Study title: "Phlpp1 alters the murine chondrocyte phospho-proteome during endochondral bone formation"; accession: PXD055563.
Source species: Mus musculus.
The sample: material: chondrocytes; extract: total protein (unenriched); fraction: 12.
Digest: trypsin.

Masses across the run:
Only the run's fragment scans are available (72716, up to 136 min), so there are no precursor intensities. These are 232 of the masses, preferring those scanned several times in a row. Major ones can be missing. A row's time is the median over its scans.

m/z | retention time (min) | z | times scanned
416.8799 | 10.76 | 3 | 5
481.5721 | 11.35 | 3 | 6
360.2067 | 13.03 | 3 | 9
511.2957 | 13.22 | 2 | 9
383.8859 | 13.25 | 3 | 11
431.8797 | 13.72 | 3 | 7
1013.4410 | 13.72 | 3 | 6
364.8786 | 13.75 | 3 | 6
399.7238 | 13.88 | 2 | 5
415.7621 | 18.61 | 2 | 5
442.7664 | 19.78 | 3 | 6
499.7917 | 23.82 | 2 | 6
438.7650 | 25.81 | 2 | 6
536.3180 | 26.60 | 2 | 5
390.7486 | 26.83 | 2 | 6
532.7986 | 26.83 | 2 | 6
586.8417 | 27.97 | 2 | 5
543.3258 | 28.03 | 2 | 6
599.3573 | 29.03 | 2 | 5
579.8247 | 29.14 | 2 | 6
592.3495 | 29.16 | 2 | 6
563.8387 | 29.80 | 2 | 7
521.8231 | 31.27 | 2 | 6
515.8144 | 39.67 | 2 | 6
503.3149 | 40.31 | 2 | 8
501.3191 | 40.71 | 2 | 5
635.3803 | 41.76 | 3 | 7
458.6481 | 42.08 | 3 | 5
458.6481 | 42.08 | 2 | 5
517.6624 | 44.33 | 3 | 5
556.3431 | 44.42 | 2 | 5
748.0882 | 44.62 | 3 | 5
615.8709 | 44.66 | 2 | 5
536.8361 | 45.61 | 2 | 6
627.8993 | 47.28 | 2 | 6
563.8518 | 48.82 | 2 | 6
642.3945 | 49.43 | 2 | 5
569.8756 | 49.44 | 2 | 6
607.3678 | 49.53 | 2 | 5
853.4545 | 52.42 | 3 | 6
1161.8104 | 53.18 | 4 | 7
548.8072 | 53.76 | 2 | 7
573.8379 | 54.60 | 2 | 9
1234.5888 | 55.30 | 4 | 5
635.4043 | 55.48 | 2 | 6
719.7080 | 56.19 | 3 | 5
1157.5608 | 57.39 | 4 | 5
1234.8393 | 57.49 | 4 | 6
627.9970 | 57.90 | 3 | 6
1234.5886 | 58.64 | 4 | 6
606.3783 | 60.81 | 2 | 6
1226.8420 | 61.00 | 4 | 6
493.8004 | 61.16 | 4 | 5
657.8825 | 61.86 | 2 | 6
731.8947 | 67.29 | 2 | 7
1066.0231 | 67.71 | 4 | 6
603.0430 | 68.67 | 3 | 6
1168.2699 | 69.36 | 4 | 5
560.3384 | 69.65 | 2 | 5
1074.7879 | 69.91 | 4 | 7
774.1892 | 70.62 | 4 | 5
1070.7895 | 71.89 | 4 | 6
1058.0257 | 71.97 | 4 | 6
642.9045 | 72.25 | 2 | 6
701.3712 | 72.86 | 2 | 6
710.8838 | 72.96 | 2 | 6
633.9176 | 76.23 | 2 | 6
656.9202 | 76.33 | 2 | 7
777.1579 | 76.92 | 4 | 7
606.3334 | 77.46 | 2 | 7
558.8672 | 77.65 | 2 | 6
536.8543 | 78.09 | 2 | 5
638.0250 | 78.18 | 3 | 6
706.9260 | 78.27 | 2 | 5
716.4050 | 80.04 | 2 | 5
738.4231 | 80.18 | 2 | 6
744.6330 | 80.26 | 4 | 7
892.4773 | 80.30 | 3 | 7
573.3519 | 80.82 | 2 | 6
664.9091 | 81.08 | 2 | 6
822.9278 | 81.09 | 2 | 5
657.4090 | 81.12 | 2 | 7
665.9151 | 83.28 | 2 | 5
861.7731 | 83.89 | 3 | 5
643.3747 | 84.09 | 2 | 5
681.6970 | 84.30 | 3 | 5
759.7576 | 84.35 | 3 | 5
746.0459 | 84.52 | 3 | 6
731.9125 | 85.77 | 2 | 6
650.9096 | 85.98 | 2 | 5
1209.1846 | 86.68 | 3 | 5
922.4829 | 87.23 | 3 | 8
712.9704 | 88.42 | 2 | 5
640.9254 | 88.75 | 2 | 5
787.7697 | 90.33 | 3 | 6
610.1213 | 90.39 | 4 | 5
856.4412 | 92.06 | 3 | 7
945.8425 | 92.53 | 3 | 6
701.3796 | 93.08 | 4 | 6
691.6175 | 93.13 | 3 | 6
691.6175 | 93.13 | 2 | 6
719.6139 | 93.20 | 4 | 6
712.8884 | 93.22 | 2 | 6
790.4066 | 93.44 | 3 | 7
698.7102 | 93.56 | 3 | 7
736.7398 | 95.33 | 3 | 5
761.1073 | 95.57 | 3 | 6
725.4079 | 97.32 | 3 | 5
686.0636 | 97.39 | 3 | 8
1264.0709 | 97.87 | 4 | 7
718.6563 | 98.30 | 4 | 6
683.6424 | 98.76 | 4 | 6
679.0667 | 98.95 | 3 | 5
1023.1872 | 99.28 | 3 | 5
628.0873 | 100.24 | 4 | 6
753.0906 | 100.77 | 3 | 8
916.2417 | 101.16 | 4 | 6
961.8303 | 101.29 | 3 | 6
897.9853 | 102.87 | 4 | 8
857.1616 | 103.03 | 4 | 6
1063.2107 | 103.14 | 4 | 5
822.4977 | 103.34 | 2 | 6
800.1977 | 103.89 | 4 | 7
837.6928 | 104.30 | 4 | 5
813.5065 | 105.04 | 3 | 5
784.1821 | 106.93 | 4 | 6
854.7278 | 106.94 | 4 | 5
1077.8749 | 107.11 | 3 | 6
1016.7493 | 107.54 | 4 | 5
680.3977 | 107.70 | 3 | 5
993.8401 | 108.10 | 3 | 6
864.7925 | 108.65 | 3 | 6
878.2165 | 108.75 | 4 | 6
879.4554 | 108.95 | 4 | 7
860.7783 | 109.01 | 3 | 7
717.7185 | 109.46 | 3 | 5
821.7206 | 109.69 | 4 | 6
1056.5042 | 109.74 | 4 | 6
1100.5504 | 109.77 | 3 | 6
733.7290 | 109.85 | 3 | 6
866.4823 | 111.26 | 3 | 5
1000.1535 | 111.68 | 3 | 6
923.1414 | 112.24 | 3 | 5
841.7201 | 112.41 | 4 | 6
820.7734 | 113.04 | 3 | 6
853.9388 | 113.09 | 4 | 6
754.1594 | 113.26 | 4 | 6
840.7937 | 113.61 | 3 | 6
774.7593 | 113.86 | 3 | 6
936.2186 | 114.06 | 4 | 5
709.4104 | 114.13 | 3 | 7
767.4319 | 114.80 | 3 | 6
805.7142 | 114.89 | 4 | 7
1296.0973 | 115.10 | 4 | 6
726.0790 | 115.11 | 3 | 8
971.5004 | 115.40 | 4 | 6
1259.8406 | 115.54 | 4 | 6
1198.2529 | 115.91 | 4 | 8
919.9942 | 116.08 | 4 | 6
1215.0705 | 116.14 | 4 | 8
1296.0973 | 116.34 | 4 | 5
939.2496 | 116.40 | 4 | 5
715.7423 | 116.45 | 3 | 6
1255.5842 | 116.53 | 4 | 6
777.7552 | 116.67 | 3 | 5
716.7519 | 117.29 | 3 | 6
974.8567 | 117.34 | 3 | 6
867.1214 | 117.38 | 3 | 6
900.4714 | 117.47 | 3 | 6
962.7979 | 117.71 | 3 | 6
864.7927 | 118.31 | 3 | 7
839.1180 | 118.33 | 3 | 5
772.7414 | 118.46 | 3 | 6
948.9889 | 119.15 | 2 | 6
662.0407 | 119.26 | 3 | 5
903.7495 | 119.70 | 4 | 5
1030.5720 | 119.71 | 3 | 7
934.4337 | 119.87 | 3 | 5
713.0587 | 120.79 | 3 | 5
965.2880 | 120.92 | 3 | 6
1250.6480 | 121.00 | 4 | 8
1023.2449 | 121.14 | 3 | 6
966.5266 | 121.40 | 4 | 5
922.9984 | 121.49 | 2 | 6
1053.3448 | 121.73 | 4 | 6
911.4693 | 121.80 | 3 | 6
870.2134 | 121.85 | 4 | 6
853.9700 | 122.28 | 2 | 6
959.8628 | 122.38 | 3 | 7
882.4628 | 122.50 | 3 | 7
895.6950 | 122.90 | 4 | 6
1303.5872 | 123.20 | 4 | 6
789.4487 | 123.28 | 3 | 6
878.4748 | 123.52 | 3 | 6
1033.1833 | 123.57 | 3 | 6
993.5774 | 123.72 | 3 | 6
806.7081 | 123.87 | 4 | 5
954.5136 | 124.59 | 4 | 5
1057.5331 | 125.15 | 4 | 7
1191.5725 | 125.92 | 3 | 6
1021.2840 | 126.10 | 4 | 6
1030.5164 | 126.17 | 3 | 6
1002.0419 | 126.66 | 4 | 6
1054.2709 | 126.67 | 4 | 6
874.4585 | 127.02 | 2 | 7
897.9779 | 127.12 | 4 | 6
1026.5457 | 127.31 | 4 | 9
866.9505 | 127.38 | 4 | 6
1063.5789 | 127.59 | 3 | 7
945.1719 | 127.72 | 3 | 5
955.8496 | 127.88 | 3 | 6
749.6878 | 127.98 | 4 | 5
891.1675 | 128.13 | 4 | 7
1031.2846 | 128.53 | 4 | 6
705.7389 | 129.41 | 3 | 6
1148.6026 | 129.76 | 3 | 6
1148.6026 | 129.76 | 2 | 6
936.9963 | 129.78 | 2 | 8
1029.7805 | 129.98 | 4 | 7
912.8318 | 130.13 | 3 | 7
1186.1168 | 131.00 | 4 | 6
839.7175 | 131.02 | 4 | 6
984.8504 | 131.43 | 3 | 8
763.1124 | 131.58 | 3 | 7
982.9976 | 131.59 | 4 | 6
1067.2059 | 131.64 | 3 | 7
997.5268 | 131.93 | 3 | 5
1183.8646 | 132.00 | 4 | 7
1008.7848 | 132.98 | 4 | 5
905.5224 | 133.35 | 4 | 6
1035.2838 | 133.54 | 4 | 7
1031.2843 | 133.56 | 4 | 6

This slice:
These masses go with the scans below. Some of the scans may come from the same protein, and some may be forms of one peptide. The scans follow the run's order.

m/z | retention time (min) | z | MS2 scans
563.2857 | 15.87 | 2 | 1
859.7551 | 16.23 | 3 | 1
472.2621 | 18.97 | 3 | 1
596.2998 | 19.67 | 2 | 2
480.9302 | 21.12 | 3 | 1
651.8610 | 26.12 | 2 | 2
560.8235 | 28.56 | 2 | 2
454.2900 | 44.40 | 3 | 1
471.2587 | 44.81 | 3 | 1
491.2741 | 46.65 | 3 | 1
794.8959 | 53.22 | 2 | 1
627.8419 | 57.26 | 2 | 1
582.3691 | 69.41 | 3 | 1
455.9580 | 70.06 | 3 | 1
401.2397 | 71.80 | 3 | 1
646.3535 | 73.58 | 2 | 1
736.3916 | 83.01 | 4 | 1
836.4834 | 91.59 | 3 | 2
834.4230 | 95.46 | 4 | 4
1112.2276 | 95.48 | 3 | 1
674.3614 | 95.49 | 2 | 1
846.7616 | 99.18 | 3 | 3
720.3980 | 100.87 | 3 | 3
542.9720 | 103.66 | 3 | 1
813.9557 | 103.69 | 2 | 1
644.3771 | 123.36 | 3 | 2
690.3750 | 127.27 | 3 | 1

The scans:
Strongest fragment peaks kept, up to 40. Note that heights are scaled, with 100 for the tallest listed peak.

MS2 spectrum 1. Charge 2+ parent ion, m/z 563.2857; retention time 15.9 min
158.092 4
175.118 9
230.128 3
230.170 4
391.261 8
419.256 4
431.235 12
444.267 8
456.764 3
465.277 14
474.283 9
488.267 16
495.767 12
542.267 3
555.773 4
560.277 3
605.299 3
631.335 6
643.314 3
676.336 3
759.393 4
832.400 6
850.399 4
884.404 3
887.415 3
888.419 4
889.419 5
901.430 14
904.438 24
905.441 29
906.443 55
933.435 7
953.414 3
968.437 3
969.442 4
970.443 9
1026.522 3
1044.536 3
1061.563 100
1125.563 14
Annotation:
| m/z | ion |
|---|---|
| 175.118 | y1 |
| 431.235 | y5 |
| 560.277 | y6 |
| 419.256 | b1 |
| 158.092 | y1-NH3 |
| 542.267 | y6-H2O |
| 643.314 | y7-CH4SO |
| 631.335 | b3-CH4SO |
| 759.393 | b5-CH4SO |
| 933.435 | b7-H2O |
| 391.261 | a1 |
| 1125.563 | precursor |
Candidates:
  [+304.2071]-NM[+15.9949]EAGAGR: 90%
From: Triokinase/FMN cyclase (Tkfc, Q8VC30)

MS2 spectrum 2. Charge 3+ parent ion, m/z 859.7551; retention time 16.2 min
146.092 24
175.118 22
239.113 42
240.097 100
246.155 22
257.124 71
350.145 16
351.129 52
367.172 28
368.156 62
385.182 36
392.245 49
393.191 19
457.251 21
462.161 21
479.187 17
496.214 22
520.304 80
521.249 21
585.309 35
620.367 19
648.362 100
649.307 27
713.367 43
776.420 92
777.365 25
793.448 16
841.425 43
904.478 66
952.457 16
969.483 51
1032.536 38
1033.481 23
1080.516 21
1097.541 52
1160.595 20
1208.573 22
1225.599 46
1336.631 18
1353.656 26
Annotation:
| m/z | ion |
|---|---|
| 175.118 | y1 |
| 246.155 | y2 |
| 393.191 | y3 |
| 521.249 | y4 |
| 649.307 | y5 |
| 777.365 | y6 |
| 1033.481 | y8 |
| 392.245 | b1 |
| 520.304 | b2 |
| 648.362 | b3 |
| 776.420 | b4 |
| 904.478 | b5 |
| 1032.536 | b6 |
| 1160.595 | b7 |
| 457.251 | y4-CH4SO |
| 585.309 | y5-CH4SO |
| 713.367 | y6-CH4SO |
| 841.425 | y7-CH4SO |
| 969.483 | y8-CH4SO |
| 1097.541 | y9-CH4SO |
| 1225.599 | y10-CH4SO |
| 1353.656 | y11-CH4SO |
| 620.367 | a3 |
| 257.124 | internal QQ |
| 385.182 | internal QQQ |
Candidates:
  [+304.2071]-SQQQQQQQQQQQQQQM[+15.9949]AR: 99%
From: Nuclear receptor corepressor 2 (Ncor2, Q9WU42)

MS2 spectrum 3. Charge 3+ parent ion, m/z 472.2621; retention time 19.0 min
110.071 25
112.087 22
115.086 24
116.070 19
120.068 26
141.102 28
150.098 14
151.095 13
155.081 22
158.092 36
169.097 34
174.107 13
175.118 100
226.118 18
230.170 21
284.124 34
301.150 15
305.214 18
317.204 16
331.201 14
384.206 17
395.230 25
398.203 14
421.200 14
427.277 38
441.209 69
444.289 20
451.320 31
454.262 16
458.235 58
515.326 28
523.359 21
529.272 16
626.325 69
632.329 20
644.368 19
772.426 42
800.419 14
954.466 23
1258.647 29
Annotation:
| m/z | ion |
|---|---|
| 175.118 | y1 |
| 458.235 | y4 |
| 529.272 | y5 |
| 626.325 | y6 |
| 954.466 | y9 |
| 331.201 | b3++ |
| 395.230 | b4++ |
| 158.092 | y1-NH3 |
| 441.209 | y4-NH3 |
| 515.326 | b2-NH3 |
| 644.368 | b3-NH3 |
| 772.426 | b4-NH3 |
| 141.102 | internal PA-CO |
| 155.081 | internal PG |
| 169.097 | internal PA |
| 226.118 | internal QP |
| 284.124 | internal PGE |
| 112.087 | R-NH3 immonium |
| 305.214 | whole tag |
Candidates:
  [+304.2071]-RAEQPAPGER: 99%
From: La ribonucleoprotein 1B (Larp1b, F6U5V1)

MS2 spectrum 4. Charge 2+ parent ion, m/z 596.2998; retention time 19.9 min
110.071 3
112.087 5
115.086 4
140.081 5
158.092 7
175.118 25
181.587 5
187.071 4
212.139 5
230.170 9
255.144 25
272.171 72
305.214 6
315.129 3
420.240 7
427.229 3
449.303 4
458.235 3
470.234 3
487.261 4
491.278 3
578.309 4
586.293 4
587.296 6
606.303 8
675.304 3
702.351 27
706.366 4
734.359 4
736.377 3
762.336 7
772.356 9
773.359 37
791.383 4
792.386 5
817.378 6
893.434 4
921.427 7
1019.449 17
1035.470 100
Annotation:
| m/z | ion |
|---|---|
| 175.118 | y1 |
| 272.171 | y2 |
| 458.235 | y4 |
| 586.293 | y5 |
| 772.356 | y7 |
| 420.240 | b1 |
| 606.303 | b3 |
| 734.359 | b4 |
| 791.383 | b5 |
| 158.092 | y1-NH3 |
| 255.144 | y2-NH3 |
| 578.309 | a3 |
| 706.366 | a4 |
| 587.296 | precursor-H2O++ |
| 315.129 | internal GEQ |
| 112.087 | R-NH3 immonium |
| 305.214 | whole tag |
Candidates:
  [+304.2071]-DGEQGEPR: 99%
From: Nuclear receptor corepressor 2 (Ncor2, Q9WU42)

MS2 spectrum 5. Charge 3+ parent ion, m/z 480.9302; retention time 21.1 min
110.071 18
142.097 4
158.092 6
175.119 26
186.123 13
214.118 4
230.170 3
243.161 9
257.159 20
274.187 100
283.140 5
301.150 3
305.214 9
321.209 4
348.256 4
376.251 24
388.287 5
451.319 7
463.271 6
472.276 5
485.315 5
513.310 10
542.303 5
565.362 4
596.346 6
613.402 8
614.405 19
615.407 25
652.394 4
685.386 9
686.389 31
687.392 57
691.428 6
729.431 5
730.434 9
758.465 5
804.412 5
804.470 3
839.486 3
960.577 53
Annotation:
| m/z | ion |
|---|---|
| 451.319 | y1 |
| 565.362 | y2 |
| 652.394 | y3 |
| 376.251 | b1 |
| 513.310 | b2 |
| 257.159 | b2++ |
| 596.346 | b3-CH4SO |
| 348.256 | a1 |
| 485.315 | a2 |
| 110.071 | H immonium |
| 305.214 | whole tag |
Candidates:
  [+304.2071]-AHM[+15.9949]ESNK[+304.2071]: 98%
From: Nuclear pore complex protein Nup98-Nup96 (Nup98, Q6PFD9)

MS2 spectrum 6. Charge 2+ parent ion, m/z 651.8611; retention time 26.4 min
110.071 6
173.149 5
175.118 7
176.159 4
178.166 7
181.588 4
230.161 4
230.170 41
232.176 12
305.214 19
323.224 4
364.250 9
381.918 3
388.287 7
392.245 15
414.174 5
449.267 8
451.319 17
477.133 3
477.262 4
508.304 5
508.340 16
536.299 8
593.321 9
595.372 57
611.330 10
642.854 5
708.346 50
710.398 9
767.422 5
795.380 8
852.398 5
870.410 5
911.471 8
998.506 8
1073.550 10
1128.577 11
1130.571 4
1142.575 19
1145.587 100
Annotation:
| m/z | ion |
|---|---|
| 451.319 | y1 |
| 508.340 | y2 |
| 595.372 | y3 |
| 710.398 | y4 |
| 767.422 | y5 |
| 911.471 | y7 |
| 392.245 | b1 |
| 449.267 | b2 |
| 536.299 | b3 |
| 593.321 | b4 |
| 708.346 | b5 |
| 795.380 | b6 |
| 852.398 | b7 |
| 364.250 | a1 |
| 508.304 | a3 |
| 642.854 | precursor-H2O++ |
| 305.214 | whole tag |
Candidates:
  [+304.2071]-SGSGN[+0.9840]SGK[+304.2071]: 99%
From: ATP-dependent clpX-like chaperone, mitochondrial (Clpx, Q9JHS4)

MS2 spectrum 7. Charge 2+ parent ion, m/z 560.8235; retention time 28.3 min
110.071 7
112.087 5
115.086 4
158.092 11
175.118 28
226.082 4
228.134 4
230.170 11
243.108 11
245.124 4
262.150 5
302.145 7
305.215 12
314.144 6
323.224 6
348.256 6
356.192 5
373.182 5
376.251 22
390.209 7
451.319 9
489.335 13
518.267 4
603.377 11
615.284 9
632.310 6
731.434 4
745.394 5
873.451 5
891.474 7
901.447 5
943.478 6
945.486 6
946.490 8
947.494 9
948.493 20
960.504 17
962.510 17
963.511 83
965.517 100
Annotation:
| m/z | ion |
|---|---|
| 175.118 | y1 |
| 262.150 | y2 |
| 390.209 | y4 |
| 518.267 | y5 |
| 632.310 | y6 |
| 745.394 | y7 |
| 376.251 | b1 |
| 489.335 | b2 |
| 603.377 | b3 |
| 731.434 | b4 |
| 158.092 | y1-NH3 |
| 245.124 | y2-NH3 |
| 302.145 | y3-NH3 |
| 373.182 | y4-NH3 |
| 615.284 | y6-NH3 |
| 348.256 | a1 |
| 314.144 | internal NQA |
| 356.192 | internal INQ |
| 112.087 | R-NH3 immonium |
| 305.215 | whole tag |
Candidates:
  [+304.2071]-AINQAGSR: 99%
From: E3 ubiquitin-protein ligase Midline-1 (Mid1, O70583) (or a close relative)

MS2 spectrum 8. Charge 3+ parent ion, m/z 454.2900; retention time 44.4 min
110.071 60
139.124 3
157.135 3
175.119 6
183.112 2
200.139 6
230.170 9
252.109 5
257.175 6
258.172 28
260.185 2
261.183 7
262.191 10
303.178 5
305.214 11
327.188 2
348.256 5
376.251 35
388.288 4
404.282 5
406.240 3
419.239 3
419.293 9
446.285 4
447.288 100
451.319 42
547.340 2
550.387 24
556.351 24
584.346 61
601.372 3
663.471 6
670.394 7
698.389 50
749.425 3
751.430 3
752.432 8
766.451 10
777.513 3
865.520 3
Annotation:
| m/z | ion |
|---|---|
| 451.319 | y1 |
| 550.387 | y2 |
| 663.471 | y3 |
| 777.513 | y4 |
| 376.251 | b1 |
| 447.288 | b2 |
| 584.346 | b3 |
| 698.389 | b4 |
| 406.240 | b5++ |
| 348.256 | a1 |
| 419.293 | a2 |
| 556.351 | a3 |
| 670.394 | a4 |
| 252.109 | internal HN |
| 110.071 | H immonium |
| 305.214 | whole tag |
Candidates:
  [+304.2071]-AAHNLVK[+304.2071]: 99%
From: ATP-dependent 6-phosphofructokinase, muscle type (Pfkm, P47857)

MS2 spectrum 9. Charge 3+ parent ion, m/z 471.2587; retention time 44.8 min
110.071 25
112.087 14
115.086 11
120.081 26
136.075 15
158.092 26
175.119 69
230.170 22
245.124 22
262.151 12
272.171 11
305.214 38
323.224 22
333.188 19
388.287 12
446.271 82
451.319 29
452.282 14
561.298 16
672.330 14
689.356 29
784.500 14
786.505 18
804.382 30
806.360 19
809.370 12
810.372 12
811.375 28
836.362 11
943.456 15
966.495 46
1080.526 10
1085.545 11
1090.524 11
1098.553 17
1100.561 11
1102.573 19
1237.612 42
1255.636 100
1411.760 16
Annotation:
| m/z | ion |
|---|---|
| 175.119 | y1 |
| 262.151 | y2 |
| 333.188 | y3 |
| 446.271 | y4 |
| 561.298 | y5 |
| 689.356 | y6 |
| 804.382 | y7 |
| 452.282 | b1 |
| 966.495 | b5 |
| 158.092 | y1-NH3 |
| 245.124 | y2-NH3 |
| 672.330 | y6-NH3 |
| 943.456 | y8-NH3 |
| 1411.760 | precursor |
| 112.087 | R-NH3 immonium |
| 120.081 | F immonium |
| 305.214 | whole tag |
Candidates:
  [+304.2071]-FRDQDLASR: 99%
From: Putative RNA-binding protein Luc7-like 2 (Luc7l2, Q7TNC4)

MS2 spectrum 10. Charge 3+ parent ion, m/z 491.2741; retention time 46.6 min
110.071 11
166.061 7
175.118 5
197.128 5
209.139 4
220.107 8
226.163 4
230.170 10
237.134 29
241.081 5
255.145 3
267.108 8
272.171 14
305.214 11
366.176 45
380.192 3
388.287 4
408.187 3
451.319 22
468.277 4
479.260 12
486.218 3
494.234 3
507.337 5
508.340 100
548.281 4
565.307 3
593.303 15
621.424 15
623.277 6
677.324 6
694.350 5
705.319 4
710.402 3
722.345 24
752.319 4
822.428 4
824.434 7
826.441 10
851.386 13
Annotation:
| m/z | ion |
|---|---|
| 451.319 | y1 |
| 226.163 | y1++ |
| 508.340 | y2 |
| 621.424 | y3 |
| 237.134 | b2 |
| 366.176 | b3 |
| 479.260 | b4 |
| 593.303 | b5 |
| 722.345 | b6 |
| 851.386 | b7 |
| 705.319 | b6-NH3 |
| 209.139 | a2 |
| 565.307 | a5 |
| 694.350 | a6 |
| 267.108 | internal HE |
| 380.192 | internal HEL |
| 486.218 | internal ELNE |
| 494.234 | internal HELN |
| 110.071 | H immonium |
| 305.214 | whole tag |
Candidates:
  VHELNEEIGK[+304.2071]: 99%
From: Putative RNA-binding protein Luc7-like 2 (Luc7l2, Q7TNC4) (or a close relative)

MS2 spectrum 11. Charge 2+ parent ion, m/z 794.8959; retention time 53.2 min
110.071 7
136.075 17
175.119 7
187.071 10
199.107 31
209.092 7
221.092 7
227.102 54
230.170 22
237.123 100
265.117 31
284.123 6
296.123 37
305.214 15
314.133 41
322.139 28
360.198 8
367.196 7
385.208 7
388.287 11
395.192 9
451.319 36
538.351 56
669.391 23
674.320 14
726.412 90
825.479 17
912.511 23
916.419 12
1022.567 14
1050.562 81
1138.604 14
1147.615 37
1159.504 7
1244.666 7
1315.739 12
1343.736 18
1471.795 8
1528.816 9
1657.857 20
Annotation:
| m/z | ion |
|---|---|
| 451.319 | y1 |
| 538.351 | y2 |
| 669.391 | y3 |
| 726.412 | y4 |
| 825.479 | y5 |
| 912.511 | y6 |
| 1138.604 | y8 |
| 265.117 | b2 |
| 322.139 | b3 |
| 237.123 | a2 |
| 187.071 | internal GE |
| 199.107 | internal EP-CO |
| 209.092 | internal EP-H2O |
| 221.092 | internal YG |
| 227.102 | internal EP |
| 284.123 | internal GEP |
| 296.123 | internal PES-H2O |
| 314.133 | internal PES |
| 136.075 | Y immonium |
| 305.214 | whole tag |
Candidates:
  TYGEPESVGMSK[+304.2071]: 99%
From: Emerin (Emd, O08579)

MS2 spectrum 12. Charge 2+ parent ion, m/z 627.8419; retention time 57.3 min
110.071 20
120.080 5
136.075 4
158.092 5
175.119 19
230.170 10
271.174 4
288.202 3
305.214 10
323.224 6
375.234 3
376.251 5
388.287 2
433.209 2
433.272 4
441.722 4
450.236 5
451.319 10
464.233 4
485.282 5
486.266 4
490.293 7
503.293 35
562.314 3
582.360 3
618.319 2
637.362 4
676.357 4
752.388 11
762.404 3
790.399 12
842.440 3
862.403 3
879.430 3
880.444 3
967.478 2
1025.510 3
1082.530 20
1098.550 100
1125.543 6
Annotation:
| m/z | ion |
|---|---|
| 175.119 | y1 |
| 288.202 | y2 |
| 375.234 | y3 |
| 503.293 | y4 |
| 618.319 | y5 |
| 879.430 | y7 |
| 376.251 | b1 |
| 490.293 | b2 |
| 637.362 | b3 |
| 752.388 | b4 |
| 880.444 | b5 |
| 967.478 | b6 |
| 158.092 | y1-NH3 |
| 271.174 | y2-NH3 |
| 485.282 | y4-H2O |
| 486.266 | y4-NH3 |
| 862.403 | y7-NH3 |
| 120.080 | F immonium |
| 305.214 | whole tag |
Candidates:
  [+304.2071]-ANFDQSLR: 99%
From: Lipoyl synthase, mitochondrial (Lias, Q99M04)

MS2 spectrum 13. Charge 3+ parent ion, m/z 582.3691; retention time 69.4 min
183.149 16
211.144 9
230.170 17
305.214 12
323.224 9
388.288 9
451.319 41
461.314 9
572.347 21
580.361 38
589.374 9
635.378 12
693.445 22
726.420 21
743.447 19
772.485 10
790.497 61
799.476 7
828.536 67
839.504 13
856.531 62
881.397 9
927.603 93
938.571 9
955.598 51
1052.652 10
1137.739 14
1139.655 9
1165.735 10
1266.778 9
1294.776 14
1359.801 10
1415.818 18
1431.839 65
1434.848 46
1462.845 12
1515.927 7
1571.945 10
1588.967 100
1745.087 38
Annotation:
| m/z | ion |
|---|---|
| 451.319 | y1 |
| 580.361 | y2 |
| 693.445 | y3 |
| 790.497 | y4 |
| 461.314 | b1 |
| 589.374 | b2 |
| 743.447 | b4 |
| 856.531 | b5 |
| 955.598 | b6 |
| 1052.652 | b7 |
| 1165.735 | b8 |
| 1294.776 | b9 |
| 772.485 | y4-H2O |
| 1266.778 | y9-H2O |
| 572.347 | b2-NH3 |
| 726.420 | b4-NH3 |
| 839.504 | b5-NH3 |
| 938.571 | b6-NH3 |
| 828.536 | a5 |
| 927.603 | a6 |
| 1137.739 | a8 |
| 1745.087 | precursor |
| 183.149 | internal PL-CO |
| 211.144 | internal PL |
| 305.214 | whole tag |
Candidates:
  [+304.2071]-RQPGLVPLEK[+304.2071]: 99%
From: Nuclear pore complex protein Nup98-Nup96 (Nup98, Q6PFD9)

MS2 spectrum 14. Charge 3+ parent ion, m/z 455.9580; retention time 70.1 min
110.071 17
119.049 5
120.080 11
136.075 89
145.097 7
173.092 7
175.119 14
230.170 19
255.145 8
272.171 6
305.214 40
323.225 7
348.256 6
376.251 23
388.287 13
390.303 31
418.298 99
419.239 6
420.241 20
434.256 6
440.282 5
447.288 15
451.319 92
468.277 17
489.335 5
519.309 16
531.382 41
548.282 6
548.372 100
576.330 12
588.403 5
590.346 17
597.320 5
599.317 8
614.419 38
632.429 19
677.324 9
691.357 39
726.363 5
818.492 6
Annotation:
| m/z | ion |
|---|---|
| 451.319 | y1 |
| 548.372 | y2 |
| 418.298 | b1 |
| 531.382 | b2 |
| 632.429 | b3 |
| 818.492 | b5 |
| 614.419 | b3-H2O |
| 390.303 | a1 |
| 145.097 | internal TA-CO |
| 173.092 | internal TA |
| 305.214 | whole tag |
Candidates:
  [+304.2071]-IITADPK[+304.2071]: 95%
From: KIF-binding protein (Kifbp, Q6ZPU9)

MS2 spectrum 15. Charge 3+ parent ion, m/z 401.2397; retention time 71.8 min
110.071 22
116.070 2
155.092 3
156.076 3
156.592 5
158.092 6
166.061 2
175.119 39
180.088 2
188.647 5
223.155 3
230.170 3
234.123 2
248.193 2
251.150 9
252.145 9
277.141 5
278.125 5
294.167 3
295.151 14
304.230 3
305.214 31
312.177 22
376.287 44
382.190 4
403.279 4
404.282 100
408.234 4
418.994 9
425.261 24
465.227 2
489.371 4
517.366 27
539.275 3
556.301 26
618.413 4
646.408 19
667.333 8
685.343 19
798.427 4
Annotation:
| m/z | ion |
|---|---|
| 175.119 | y1 |
| 312.177 | y2 |
| 156.592 | y2++ |
| 425.261 | y3 |
| 556.301 | y4 |
| 685.343 | y5 |
| 798.427 | y6 |
| 404.282 | b1 |
| 517.366 | b2 |
| 646.408 | b3 |
| 158.092 | y1-NH3 |
| 294.167 | y2-H2O |
| 295.151 | y2-NH3 |
| 408.234 | y3-NH3 |
| 539.275 | y4-NH3 |
| 667.333 | y5-H2O |
| 376.287 | a1 |
| 489.371 | a2 |
| 618.413 | a3 |
| 223.155 | internal LH-CO |
| 251.150 | internal LH |
| 382.190 | internal MLH |
| 110.071 | H immonium |
| 305.214 | whole tag |
Candidates:
  [+304.2071]-VIEMLHR: 99%
From: Nuclear pore complex protein Nup98-Nup96 (Nup98, Q6PFD9)

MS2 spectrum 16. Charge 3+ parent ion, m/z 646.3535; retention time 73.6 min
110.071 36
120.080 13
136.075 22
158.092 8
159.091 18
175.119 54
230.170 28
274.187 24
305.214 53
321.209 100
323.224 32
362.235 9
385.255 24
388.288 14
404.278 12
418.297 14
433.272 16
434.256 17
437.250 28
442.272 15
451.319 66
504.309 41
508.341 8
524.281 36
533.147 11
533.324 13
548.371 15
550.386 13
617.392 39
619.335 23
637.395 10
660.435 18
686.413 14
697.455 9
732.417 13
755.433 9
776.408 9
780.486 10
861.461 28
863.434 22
Annotation:
| m/z | ion |
|---|---|
| 175.119 | y1 |
| 385.255 | y3 |
| 863.434 | y7 |
| 434.256 | b1 |
| 619.335 | b3 |
| 732.417 | b4 |
| 861.461 | b5 |
| 158.092 | y1-NH3 |
| 110.071 | H immonium |
| 305.214 | whole tag |
Candidates:
  [+304.2071]-EQGLEVLPEHDPIR isolated at M+1: 99%
From: Probable JmjC domain-containing histone demethylation protein 2C (Jmjd1c, Q69ZK6)

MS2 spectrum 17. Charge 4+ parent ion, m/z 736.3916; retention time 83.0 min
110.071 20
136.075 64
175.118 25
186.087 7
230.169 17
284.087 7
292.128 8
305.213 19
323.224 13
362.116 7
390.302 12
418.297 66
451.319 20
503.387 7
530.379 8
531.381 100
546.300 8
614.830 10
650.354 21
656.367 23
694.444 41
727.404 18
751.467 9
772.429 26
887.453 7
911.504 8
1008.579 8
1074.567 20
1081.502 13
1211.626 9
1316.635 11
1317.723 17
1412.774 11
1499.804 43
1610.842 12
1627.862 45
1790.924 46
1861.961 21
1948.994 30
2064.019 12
Annotation:
| m/z | ion |
|---|---|
| 175.118 | y1 |
| 772.429 | y7 |
| 546.300 | y9++ |
| 614.830 | y10++ |
| 650.354 | y11++ |
| 1412.774 | y12 |
| 1499.804 | y13 |
| 1627.862 | y14 |
| 1790.924 | y15 |
| 1861.961 | y16 |
| 1948.994 | y17 |
| 2064.019 | y18 |
| 418.297 | b1 |
| 531.381 | b2 |
| 694.444 | b3 |
| 751.467 | b4 |
| 911.504 | y8-NH3 |
| 1074.567 | y9-NH3 |
| 1211.626 | y10-NH3 |
| 1610.842 | y14-NH3 |
| 887.453 | y15-NH3++ |
| 390.302 | a1 |
| 503.387 | a2 |
| 186.087 | internal GQ |
| 292.128 | internal YQ |
| 110.071 | H immonium |
| 136.075 | Y immonium |
| 305.213 | whole tag |
Candidates:
  [+304.2071]-LIYGQDSAYQSIAHYRPISNVSR: 99%
From: Emerin (Emd, O08579)

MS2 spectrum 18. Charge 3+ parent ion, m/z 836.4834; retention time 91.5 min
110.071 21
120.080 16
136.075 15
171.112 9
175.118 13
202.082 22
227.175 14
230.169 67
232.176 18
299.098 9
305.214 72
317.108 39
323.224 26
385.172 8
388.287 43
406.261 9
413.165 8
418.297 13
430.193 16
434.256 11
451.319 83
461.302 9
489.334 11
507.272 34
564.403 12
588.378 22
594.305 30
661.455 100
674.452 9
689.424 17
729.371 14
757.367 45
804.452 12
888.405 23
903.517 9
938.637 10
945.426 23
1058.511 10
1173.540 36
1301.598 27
Annotation:
| m/z | ion |
|---|---|
| 451.319 | y1 |
| 564.403 | y2 |
| 661.455 | y3 |
| 507.272 | b2 |
| 594.305 | b3 |
| 757.367 | b4 |
| 888.405 | b5 |
| 945.426 | b6 |
| 1058.511 | b7 |
| 1173.540 | b8 |
| 1301.598 | b9 |
| 729.371 | a4 |
| 171.112 | internal GL |
| 674.452 | internal QIK[+304.2071] |
| 136.075 | Y immonium |
| 305.214 | whole tag |
Candidates:
  [+304.2071]-SDSYMGLDQIK[+304.2071]PLK[+304.2071]: 99%
From: Translocation protein SEC63 homolog (Sec63, Q8VHE0)

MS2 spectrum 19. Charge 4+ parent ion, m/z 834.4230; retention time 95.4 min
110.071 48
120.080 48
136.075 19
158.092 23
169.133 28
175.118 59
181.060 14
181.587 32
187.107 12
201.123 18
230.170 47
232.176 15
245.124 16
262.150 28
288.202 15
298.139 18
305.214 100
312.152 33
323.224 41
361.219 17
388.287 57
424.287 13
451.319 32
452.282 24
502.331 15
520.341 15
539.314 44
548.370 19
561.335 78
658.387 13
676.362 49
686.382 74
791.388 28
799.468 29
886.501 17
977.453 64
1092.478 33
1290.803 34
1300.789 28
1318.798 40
Annotation:
| m/z | ion |
|---|---|
| 175.118 | y1 |
| 262.150 | y2 |
| 361.219 | y3 |
| 561.335 | y5 |
| 676.362 | y6 |
| 791.388 | y7 |
| 977.453 | y9 |
| 1092.478 | y10 |
| 452.282 | b1 |
| 539.314 | b2 |
| 686.382 | b3 |
| 799.468 | b4 |
| 886.501 | b5 |
| 1318.798 | b6 |
| 158.092 | y1-NH3 |
| 245.124 | y2-NH3 |
| 1300.789 | b6-H2O |
| 424.287 | a1 |
| 658.387 | a3 |
| 1290.803 | a6 |
| 187.107 | internal VS |
| 201.123 | internal LS |
| 502.331 | internal SK[+304.2071]-H2O |
| 520.341 | internal SK[+304.2071] |
| 120.080 | F immonium |
| 305.214 | whole tag |
Candidates:
  [+304.2071]-FSFLSK[+304.2071]PVDENNQQDGEDDSLVSR: 99%
From: Nuclear pore complex protein Nup98-Nup96 (Nup98, Q6PFD9)

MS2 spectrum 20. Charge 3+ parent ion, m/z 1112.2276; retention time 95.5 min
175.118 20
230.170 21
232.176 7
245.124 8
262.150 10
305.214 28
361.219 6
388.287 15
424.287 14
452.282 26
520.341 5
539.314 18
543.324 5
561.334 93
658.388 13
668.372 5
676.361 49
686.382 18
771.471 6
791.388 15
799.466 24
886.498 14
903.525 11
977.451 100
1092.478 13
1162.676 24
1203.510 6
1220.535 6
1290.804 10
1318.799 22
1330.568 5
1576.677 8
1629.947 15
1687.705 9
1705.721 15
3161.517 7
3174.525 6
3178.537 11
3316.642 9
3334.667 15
The same neutral mass as scan 19, in a different charge state and at about the same time. Recurring here: that scan's y1, y2, y3, y5, y6, y7, y9 and y10.
Annotation:
| m/z | ion |
|---|---|
| 175.118 | y1 |
| 262.150 | y2 |
| 361.219 | y3 |
| 561.334 | y5 |
| 676.361 | y6 |
| 791.388 | y7 |
| 977.451 | y9 |
| 1092.478 | y10 |
| 1220.535 | y11 |
| 1576.677 | y14 |
| 1705.721 | y15 |
| 452.282 | b1 |
| 539.314 | b2 |
| 686.382 | b3 |
| 799.466 | b4 |
| 886.498 | b5 |
| 1318.799 | b6 |
| 1629.947 | b9 |
| 245.124 | y2-NH3 |
| 543.324 | y5-H2O |
| 1203.510 | y11-NH3 |
| 1687.705 | y15-H2O |
| 668.372 | b3-H2O |
| 424.287 | a1 |
| 658.388 | a3 |
| 771.471 | a4 |
| 1290.804 | a6 |
| 3334.667 | precursor |
| 520.341 | internal SK[+304.2071] |
| 305.214 | whole tag |
Candidates:
  [+304.2071]-FSFLSK[+304.2071]PVDENNQQDGEDDSLVSR: 99%
From: Nuclear pore complex protein Nup98-Nup96 (Nup98, Q6PFD9)

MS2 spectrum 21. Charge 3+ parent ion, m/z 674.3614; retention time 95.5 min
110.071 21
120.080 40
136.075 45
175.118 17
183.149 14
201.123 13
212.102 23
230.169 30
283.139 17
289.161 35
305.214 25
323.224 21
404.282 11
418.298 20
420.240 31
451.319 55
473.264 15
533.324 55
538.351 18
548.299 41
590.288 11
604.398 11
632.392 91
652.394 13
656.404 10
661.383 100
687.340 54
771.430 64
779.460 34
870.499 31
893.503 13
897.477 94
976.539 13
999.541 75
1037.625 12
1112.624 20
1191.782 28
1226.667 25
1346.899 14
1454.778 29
Annotation:
| m/z | ion |
|---|---|
| 175.118 | y1 |
| 289.161 | y2 |
| 590.288 | y5 |
| 687.340 | y6 |
| 897.477 | y8 |
| 420.240 | b1 |
| 533.324 | b2 |
| 632.392 | b3 |
| 779.460 | b4 |
| 893.503 | b5 |
| 976.539 | b6-H2O |
| 604.398 | a3 |
| 120.080 | F immonium |
| 305.214 | whole tag |
Candidates:
  [+304.2071]-DLVFNTEPLPSVDNR isolated at M+1: 99%
From: Ubiquitin carboxyl-terminal hydrolase 34 (Usp34, Q6ZQ93)

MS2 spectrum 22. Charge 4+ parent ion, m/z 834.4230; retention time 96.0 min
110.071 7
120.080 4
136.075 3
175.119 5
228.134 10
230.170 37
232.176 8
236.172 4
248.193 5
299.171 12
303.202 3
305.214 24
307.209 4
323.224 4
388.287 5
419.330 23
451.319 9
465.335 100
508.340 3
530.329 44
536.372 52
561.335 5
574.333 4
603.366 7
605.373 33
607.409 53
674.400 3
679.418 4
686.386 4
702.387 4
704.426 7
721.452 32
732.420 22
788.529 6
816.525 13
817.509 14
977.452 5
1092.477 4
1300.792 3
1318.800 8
The same precursor as scan 19. Recurring here: scan 19's b3, b6, y1, y5, y9 and y10.
Annotation:
| m/z | ion |
|---|---|
| 175.119 | y1 |
| 561.335 | y5 |
| 977.452 | y9 |
| 1092.477 | y10 |
| 686.386 | b3 |
| 1318.800 | b6 |
| 1300.792 | b6-H2O |
| 120.080 | F immonium |
| 305.214 | whole tag |
Candidates:
  [+304.2071]-FSFLSK[+304.2071]PVDENNQQDGEDDSLVSR: 90%
From: Nuclear pore complex protein Nup98-Nup96 (Nup98, Q6PFD9)

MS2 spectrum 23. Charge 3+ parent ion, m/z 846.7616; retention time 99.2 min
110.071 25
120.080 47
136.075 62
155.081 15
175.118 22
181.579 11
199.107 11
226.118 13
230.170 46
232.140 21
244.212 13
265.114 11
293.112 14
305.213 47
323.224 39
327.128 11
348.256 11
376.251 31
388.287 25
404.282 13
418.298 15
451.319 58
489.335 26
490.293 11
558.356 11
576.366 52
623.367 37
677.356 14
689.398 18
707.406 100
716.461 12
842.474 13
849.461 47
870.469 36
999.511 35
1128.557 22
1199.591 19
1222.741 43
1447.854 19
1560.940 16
Annotation:
| m/z | ion |
|---|---|
| 451.319 | y1 |
| 623.367 | y3 |
| 849.461 | y5 |
| 376.251 | b1 |
| 489.335 | b2 |
| 576.366 | b3 |
| 707.406 | b4 |
| 870.469 | b5 |
| 999.511 | b6 |
| 1128.557 | b7 |
| 1199.591 | b8 |
| 558.356 | b3-H2O |
| 689.398 | b4-H2O |
| 348.256 | a1 |
| 842.474 | a5 |
| 199.107 | internal TP |
| 293.112 | internal YE |
| 120.080 | F immonium |
| 136.075 | Y immonium |
| 305.213 | whole tag |
Candidates:
  [+304.2071]-ALSMYEEAFQNTPEGDK[+304.2071]: 99%
From: Nuclear pore complex protein Nup98-Nup96 (Nup98, Q6PFD9)

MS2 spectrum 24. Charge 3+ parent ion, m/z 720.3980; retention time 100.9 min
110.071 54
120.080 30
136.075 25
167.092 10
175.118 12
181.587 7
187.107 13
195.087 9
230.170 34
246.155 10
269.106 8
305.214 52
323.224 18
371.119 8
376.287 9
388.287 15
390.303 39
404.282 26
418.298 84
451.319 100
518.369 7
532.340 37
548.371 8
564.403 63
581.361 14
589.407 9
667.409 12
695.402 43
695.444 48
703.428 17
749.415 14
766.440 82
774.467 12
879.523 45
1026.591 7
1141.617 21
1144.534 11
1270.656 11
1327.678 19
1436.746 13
Annotation:
| m/z | ion |
|---|---|
| 451.319 | y1 |
| 564.403 | y2 |
| 695.444 | y3 |
| 418.298 | b1 |
| 532.340 | b2 |
| 695.402 | b3 |
| 766.440 | b4 |
| 879.523 | b5 |
| 1026.591 | b6 |
| 1141.617 | b7 |
| 1270.656 | b8 |
| 1327.678 | b9 |
| 749.415 | b4-NH3 |
| 390.303 | a1 |
| 667.409 | a3 |
| 167.092 | internal GH-CO |
| 195.087 | internal GH |
| 269.106 | internal HM |
| 110.071 | H immonium |
| 120.080 | F immonium |
| 136.075 | Y immonium |
| 305.214 | whole tag |
Candidates:
  [+304.2071]-LNYAIFDEGHMLK[+304.2071]: 99%
From: SWI/SNF-related matrix-associated actin-dependent regulator of chromatin subfamily A containing DEAD/H box 1 (Smarcad1, Q04692)

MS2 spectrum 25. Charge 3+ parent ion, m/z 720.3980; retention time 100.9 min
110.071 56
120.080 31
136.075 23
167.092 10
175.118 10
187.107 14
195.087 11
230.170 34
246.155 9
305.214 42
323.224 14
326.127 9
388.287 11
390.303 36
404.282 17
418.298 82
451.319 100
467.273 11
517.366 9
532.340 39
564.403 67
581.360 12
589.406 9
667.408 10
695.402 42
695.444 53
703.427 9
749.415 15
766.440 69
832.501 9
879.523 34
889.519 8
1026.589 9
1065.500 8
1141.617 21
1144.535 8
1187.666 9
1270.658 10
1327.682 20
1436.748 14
Same precursor as scan 24 and at about the same time. Recurring here: scan 24's b5, b6, b7, b8, b9, y1, y2 and y3.
Annotation:
| m/z | ion |
|---|---|
| 451.319 | y1 |
| 564.403 | y2 |
| 695.444 | y3 |
| 832.501 | y4 |
| 889.519 | y5 |
| 418.298 | b1 |
| 532.340 | b2 |
| 695.402 | b3 |
| 766.440 | b4 |
| 879.523 | b5 |
| 1026.589 | b6 |
| 1141.617 | b7 |
| 1270.658 | b8 |
| 1327.682 | b9 |
| 749.415 | b4-NH3 |
| 390.303 | a1 |
| 667.408 | a3 |
| 167.092 | internal GH-CO |
| 195.087 | internal GH |
| 326.127 | internal GHM |
| 110.071 | H immonium |
| 120.080 | F immonium |
| 136.075 | Y immonium |
| 305.214 | whole tag |
Candidates:
  [+304.2071]-LNYAIFDEGHMLK[+304.2071]: 99%
From: SWI/SNF-related matrix-associated actin-dependent regulator of chromatin subfamily A containing DEAD/H box 1 (Smarcad1, Q04692)

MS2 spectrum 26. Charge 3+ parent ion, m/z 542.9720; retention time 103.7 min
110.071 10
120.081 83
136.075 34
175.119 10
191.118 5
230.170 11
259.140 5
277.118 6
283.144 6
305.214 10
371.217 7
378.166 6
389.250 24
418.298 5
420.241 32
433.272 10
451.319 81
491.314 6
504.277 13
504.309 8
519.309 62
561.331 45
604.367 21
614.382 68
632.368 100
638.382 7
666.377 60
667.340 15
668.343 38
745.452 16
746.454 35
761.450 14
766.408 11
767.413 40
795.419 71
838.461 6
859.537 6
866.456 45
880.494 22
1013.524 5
Annotation:
| m/z | ion |
|---|---|
| 451.319 | y1 |
| 614.382 | y2 |
| 761.450 | y3 |
| 420.241 | b1 |
| 519.309 | b2 |
| 666.377 | b3 |
| 795.419 | b4 |
| 866.456 | b5 |
| 1013.524 | b6 |
| 491.314 | a2 |
| 638.382 | a3 |
| 838.461 | a5 |
| 277.118 | internal FE |
| 120.081 | F immonium |
| 136.075 | Y immonium |
| 305.214 | whole tag |
Candidates:
  [+304.2071]-DVFEAFYK[+304.2071]: 99%
From: Cullin-4A (Cul4a, Q3TCH7) (or a close relative)

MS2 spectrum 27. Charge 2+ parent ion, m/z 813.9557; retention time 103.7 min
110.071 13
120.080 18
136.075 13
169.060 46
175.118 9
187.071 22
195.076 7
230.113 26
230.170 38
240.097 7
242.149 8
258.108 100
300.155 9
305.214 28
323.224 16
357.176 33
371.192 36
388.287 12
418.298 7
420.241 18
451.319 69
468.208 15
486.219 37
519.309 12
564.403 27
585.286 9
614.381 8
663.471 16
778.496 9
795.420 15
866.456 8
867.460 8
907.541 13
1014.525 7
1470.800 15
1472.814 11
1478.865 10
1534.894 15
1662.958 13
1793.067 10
Same neutral mass as scan 26, at another charge and at about the same time. Shared peaks include scan 26's b1, b2, b4, b5, y1 and y2.
Annotation:
| m/z | ion |
|---|---|
| 451.319 | y1 |
| 614.381 | y2 |
| 420.241 | b1 |
| 519.309 | b2 |
| 795.420 | b4 |
| 866.456 | b5 |
| 120.080 | F immonium |
| 136.075 | Y immonium |
| 305.214 | whole tag |
| 867.460 | b5 13C |
Candidates:
  [+304.2071]-DVFEAFYK[+304.2071]: 99%
From: Cullin-4A (Cul4a, Q3TCH7) (or a close relative)

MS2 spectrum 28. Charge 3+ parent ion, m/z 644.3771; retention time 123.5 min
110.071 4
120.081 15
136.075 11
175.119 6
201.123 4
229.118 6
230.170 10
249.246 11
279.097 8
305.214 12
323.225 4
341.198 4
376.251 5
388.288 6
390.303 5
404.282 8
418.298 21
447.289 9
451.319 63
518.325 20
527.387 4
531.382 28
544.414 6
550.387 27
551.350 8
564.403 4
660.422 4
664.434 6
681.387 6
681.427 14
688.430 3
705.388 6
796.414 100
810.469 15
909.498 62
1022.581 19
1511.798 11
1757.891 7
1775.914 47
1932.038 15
Annotation:
| m/z | ion |
|---|---|
| 451.319 | y1 |
| 550.387 | y2 |
| 681.427 | y3 |
| 810.469 | y4 |
| 376.251 | b1 |
| 447.289 | b2 |
| 518.325 | b3 |
| 681.387 | b4 |
| 796.414 | b5 |
| 909.498 | b6 |
| 1022.581 | b7 |
| 201.123 | internal DL-CO |
| 229.118 | internal DL |
| 279.097 | internal YD |
| 136.075 | Y immonium |
| 305.214 | whole tag |
Candidates:
  [+304.2071]-AAAYDLLVEMVK[+304.2071]: 99%
From: Ubiquitin carboxyl-terminal hydrolase 34 (Usp34, Q6ZQ93)

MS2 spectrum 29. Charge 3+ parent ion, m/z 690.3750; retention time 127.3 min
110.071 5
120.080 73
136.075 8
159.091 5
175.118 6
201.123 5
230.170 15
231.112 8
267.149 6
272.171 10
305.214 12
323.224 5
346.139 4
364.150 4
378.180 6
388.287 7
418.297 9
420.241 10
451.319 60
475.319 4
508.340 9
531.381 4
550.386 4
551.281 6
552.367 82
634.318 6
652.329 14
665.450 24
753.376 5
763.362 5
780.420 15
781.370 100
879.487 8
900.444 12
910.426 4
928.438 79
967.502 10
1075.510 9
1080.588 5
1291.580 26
Annotation:
| m/z | ion |
|---|---|
| 451.319 | y1 |
| 552.367 | y2 |
| 665.450 | y3 |
| 420.241 | b1 |
| 551.281 | b2 |
| 652.329 | b3 |
| 781.370 | b4 |
| 928.438 | b5 |
| 1075.510 | b6 |
| 1291.580 | b8 |
| 634.318 | b3-H2O |
| 763.362 | b4-H2O |
| 910.426 | b5-H2O |
| 753.376 | a4 |
| 900.444 | a5 |
| 346.139 | internal FTD-H2O |
| 364.150 | internal FTD |
| 120.080 | F immonium |
| 305.214 | whole tag |
Candidates:
  [+304.2071]-DMTEFFTDLITK[+304.2071]: 99%
From: Ubiquitin carboxyl-terminal hydrolase 34 (Usp34, Q6ZQ93)

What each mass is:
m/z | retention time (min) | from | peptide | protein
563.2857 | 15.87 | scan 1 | [+304.2071]-NM[+15.9949]EAGAGR | Tkfc
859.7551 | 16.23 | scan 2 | [+304.2071]-SQQQQQQQQQQQQQQM[+15.9949]AR | Ncor2
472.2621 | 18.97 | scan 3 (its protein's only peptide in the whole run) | [+304.2071]-RAEQPAPGER | Larp1b (rests on one peptide)
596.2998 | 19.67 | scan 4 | [+304.2071]-DGEQGEPR | Ncor2
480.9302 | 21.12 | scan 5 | [+304.2071]-AHM[+15.9949]ESNK[+304.2071] | Nup98
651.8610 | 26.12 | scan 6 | [+304.2071]-SGSGN[+0.9840]SGK[+304.2071] | Clpx
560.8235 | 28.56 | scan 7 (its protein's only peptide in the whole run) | [+304.2071]-AINQAGSR | Mid1 (or a close relative) (rests on one peptide)
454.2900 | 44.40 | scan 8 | [+304.2071]-AAHNLVK[+304.2071] | Pfkm
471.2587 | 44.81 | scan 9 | [+304.2071]-FRDQDLASR | Luc7l2
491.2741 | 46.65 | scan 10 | VHELNEEIGK[+304.2071] | Luc7l2 (or a close relative)
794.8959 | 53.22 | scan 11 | TYGEPESVGMSK[+304.2071] | Emd
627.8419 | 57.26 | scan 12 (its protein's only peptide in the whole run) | [+304.2071]-ANFDQSLR | Lias (rests on one peptide)
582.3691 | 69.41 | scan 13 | [+304.2071]-RQPGLVPLEK[+304.2071] | Nup98
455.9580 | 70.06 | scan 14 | [+304.2071]-IITADPK[+304.2071] | Kifbp
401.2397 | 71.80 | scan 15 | [+304.2071]-VIEMLHR | Nup98
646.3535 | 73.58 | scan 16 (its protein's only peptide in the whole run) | [+304.2071]-EQGLEVLPEHDPIR isolated at M+1 | Jmjd1c (rests on one peptide)
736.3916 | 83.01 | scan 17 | [+304.2071]-LIYGQDSAYQSIAHYRPISNVSR | Emd
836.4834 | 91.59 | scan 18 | [+304.2071]-SDSYMGLDQIK[+304.2071]PLK[+304.2071] | Sec63
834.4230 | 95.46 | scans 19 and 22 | [+304.2071]-FSFLSK[+304.2071]PVDENNQQDGEDDSLVSR | Nup98
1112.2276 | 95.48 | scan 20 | [+304.2071]-FSFLSK[+304.2071]PVDENNQQDGEDDSLVSR | Nup98
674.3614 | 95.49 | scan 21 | [+304.2071]-DLVFNTEPLPSVDNR isolated at M+1 | Usp34
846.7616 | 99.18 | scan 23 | [+304.2071]-ALSMYEEAFQNTPEGDK[+304.2071] | Nup98
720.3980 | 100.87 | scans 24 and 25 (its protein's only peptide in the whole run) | [+304.2071]-LNYAIFDEGHMLK[+304.2071] | Smarcad1 (rests on one peptide)
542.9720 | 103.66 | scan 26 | [+304.2071]-DVFEAFYK[+304.2071] | Cul4a (or a close relative)
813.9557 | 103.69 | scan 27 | [+304.2071]-DVFEAFYK[+304.2071] | Cul4a (or a close relative)
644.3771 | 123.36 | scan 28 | [+304.2071]-AAAYDLLVEMVK[+304.2071] | Usp34
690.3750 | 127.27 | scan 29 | [+304.2071]-DMTEFFTDLITK[+304.2071] | Usp34

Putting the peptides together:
- Scans 2 and 4: 2 peptides of Nuclear receptor corepressor 2 (Ncor2, Q9WU42). These scans cover residues 493-510 and 2203-2210 of its 2472 residues.
- Scans 5, 13, 15, 19, 20, 22 and 23: 5 peptides of Nuclear pore complex protein Nup98-Nup96 (Nup98, Q6PFD9). These scans cover residues 634-657, 1112-1121, 1444-1460, 1623-1629 and 1698-1704 of its 1816 residues.
- Scans 9 and 10: 2 peptides of Putative RNA-binding protein Luc7-like 2 (Luc7l2, Q7TNC4). These scans cover residues 126-135 and 340-348 of its 392 residues. 1 of the peptides could also come from a close relative.
- Scans 11 and 17: 2 peptides of Emerin (Emd, O08579). These scans cover residues 105-116 and 153-175 of its 259 residues.
- Scans 21, 28 and 29: 3 peptides of Ubiquitin carboxyl-terminal hydrolase 34 (Usp34, Q6ZQ93). These scans cover residues 700-714, 1879-1890 and 2015-2026 of its 3582 residues.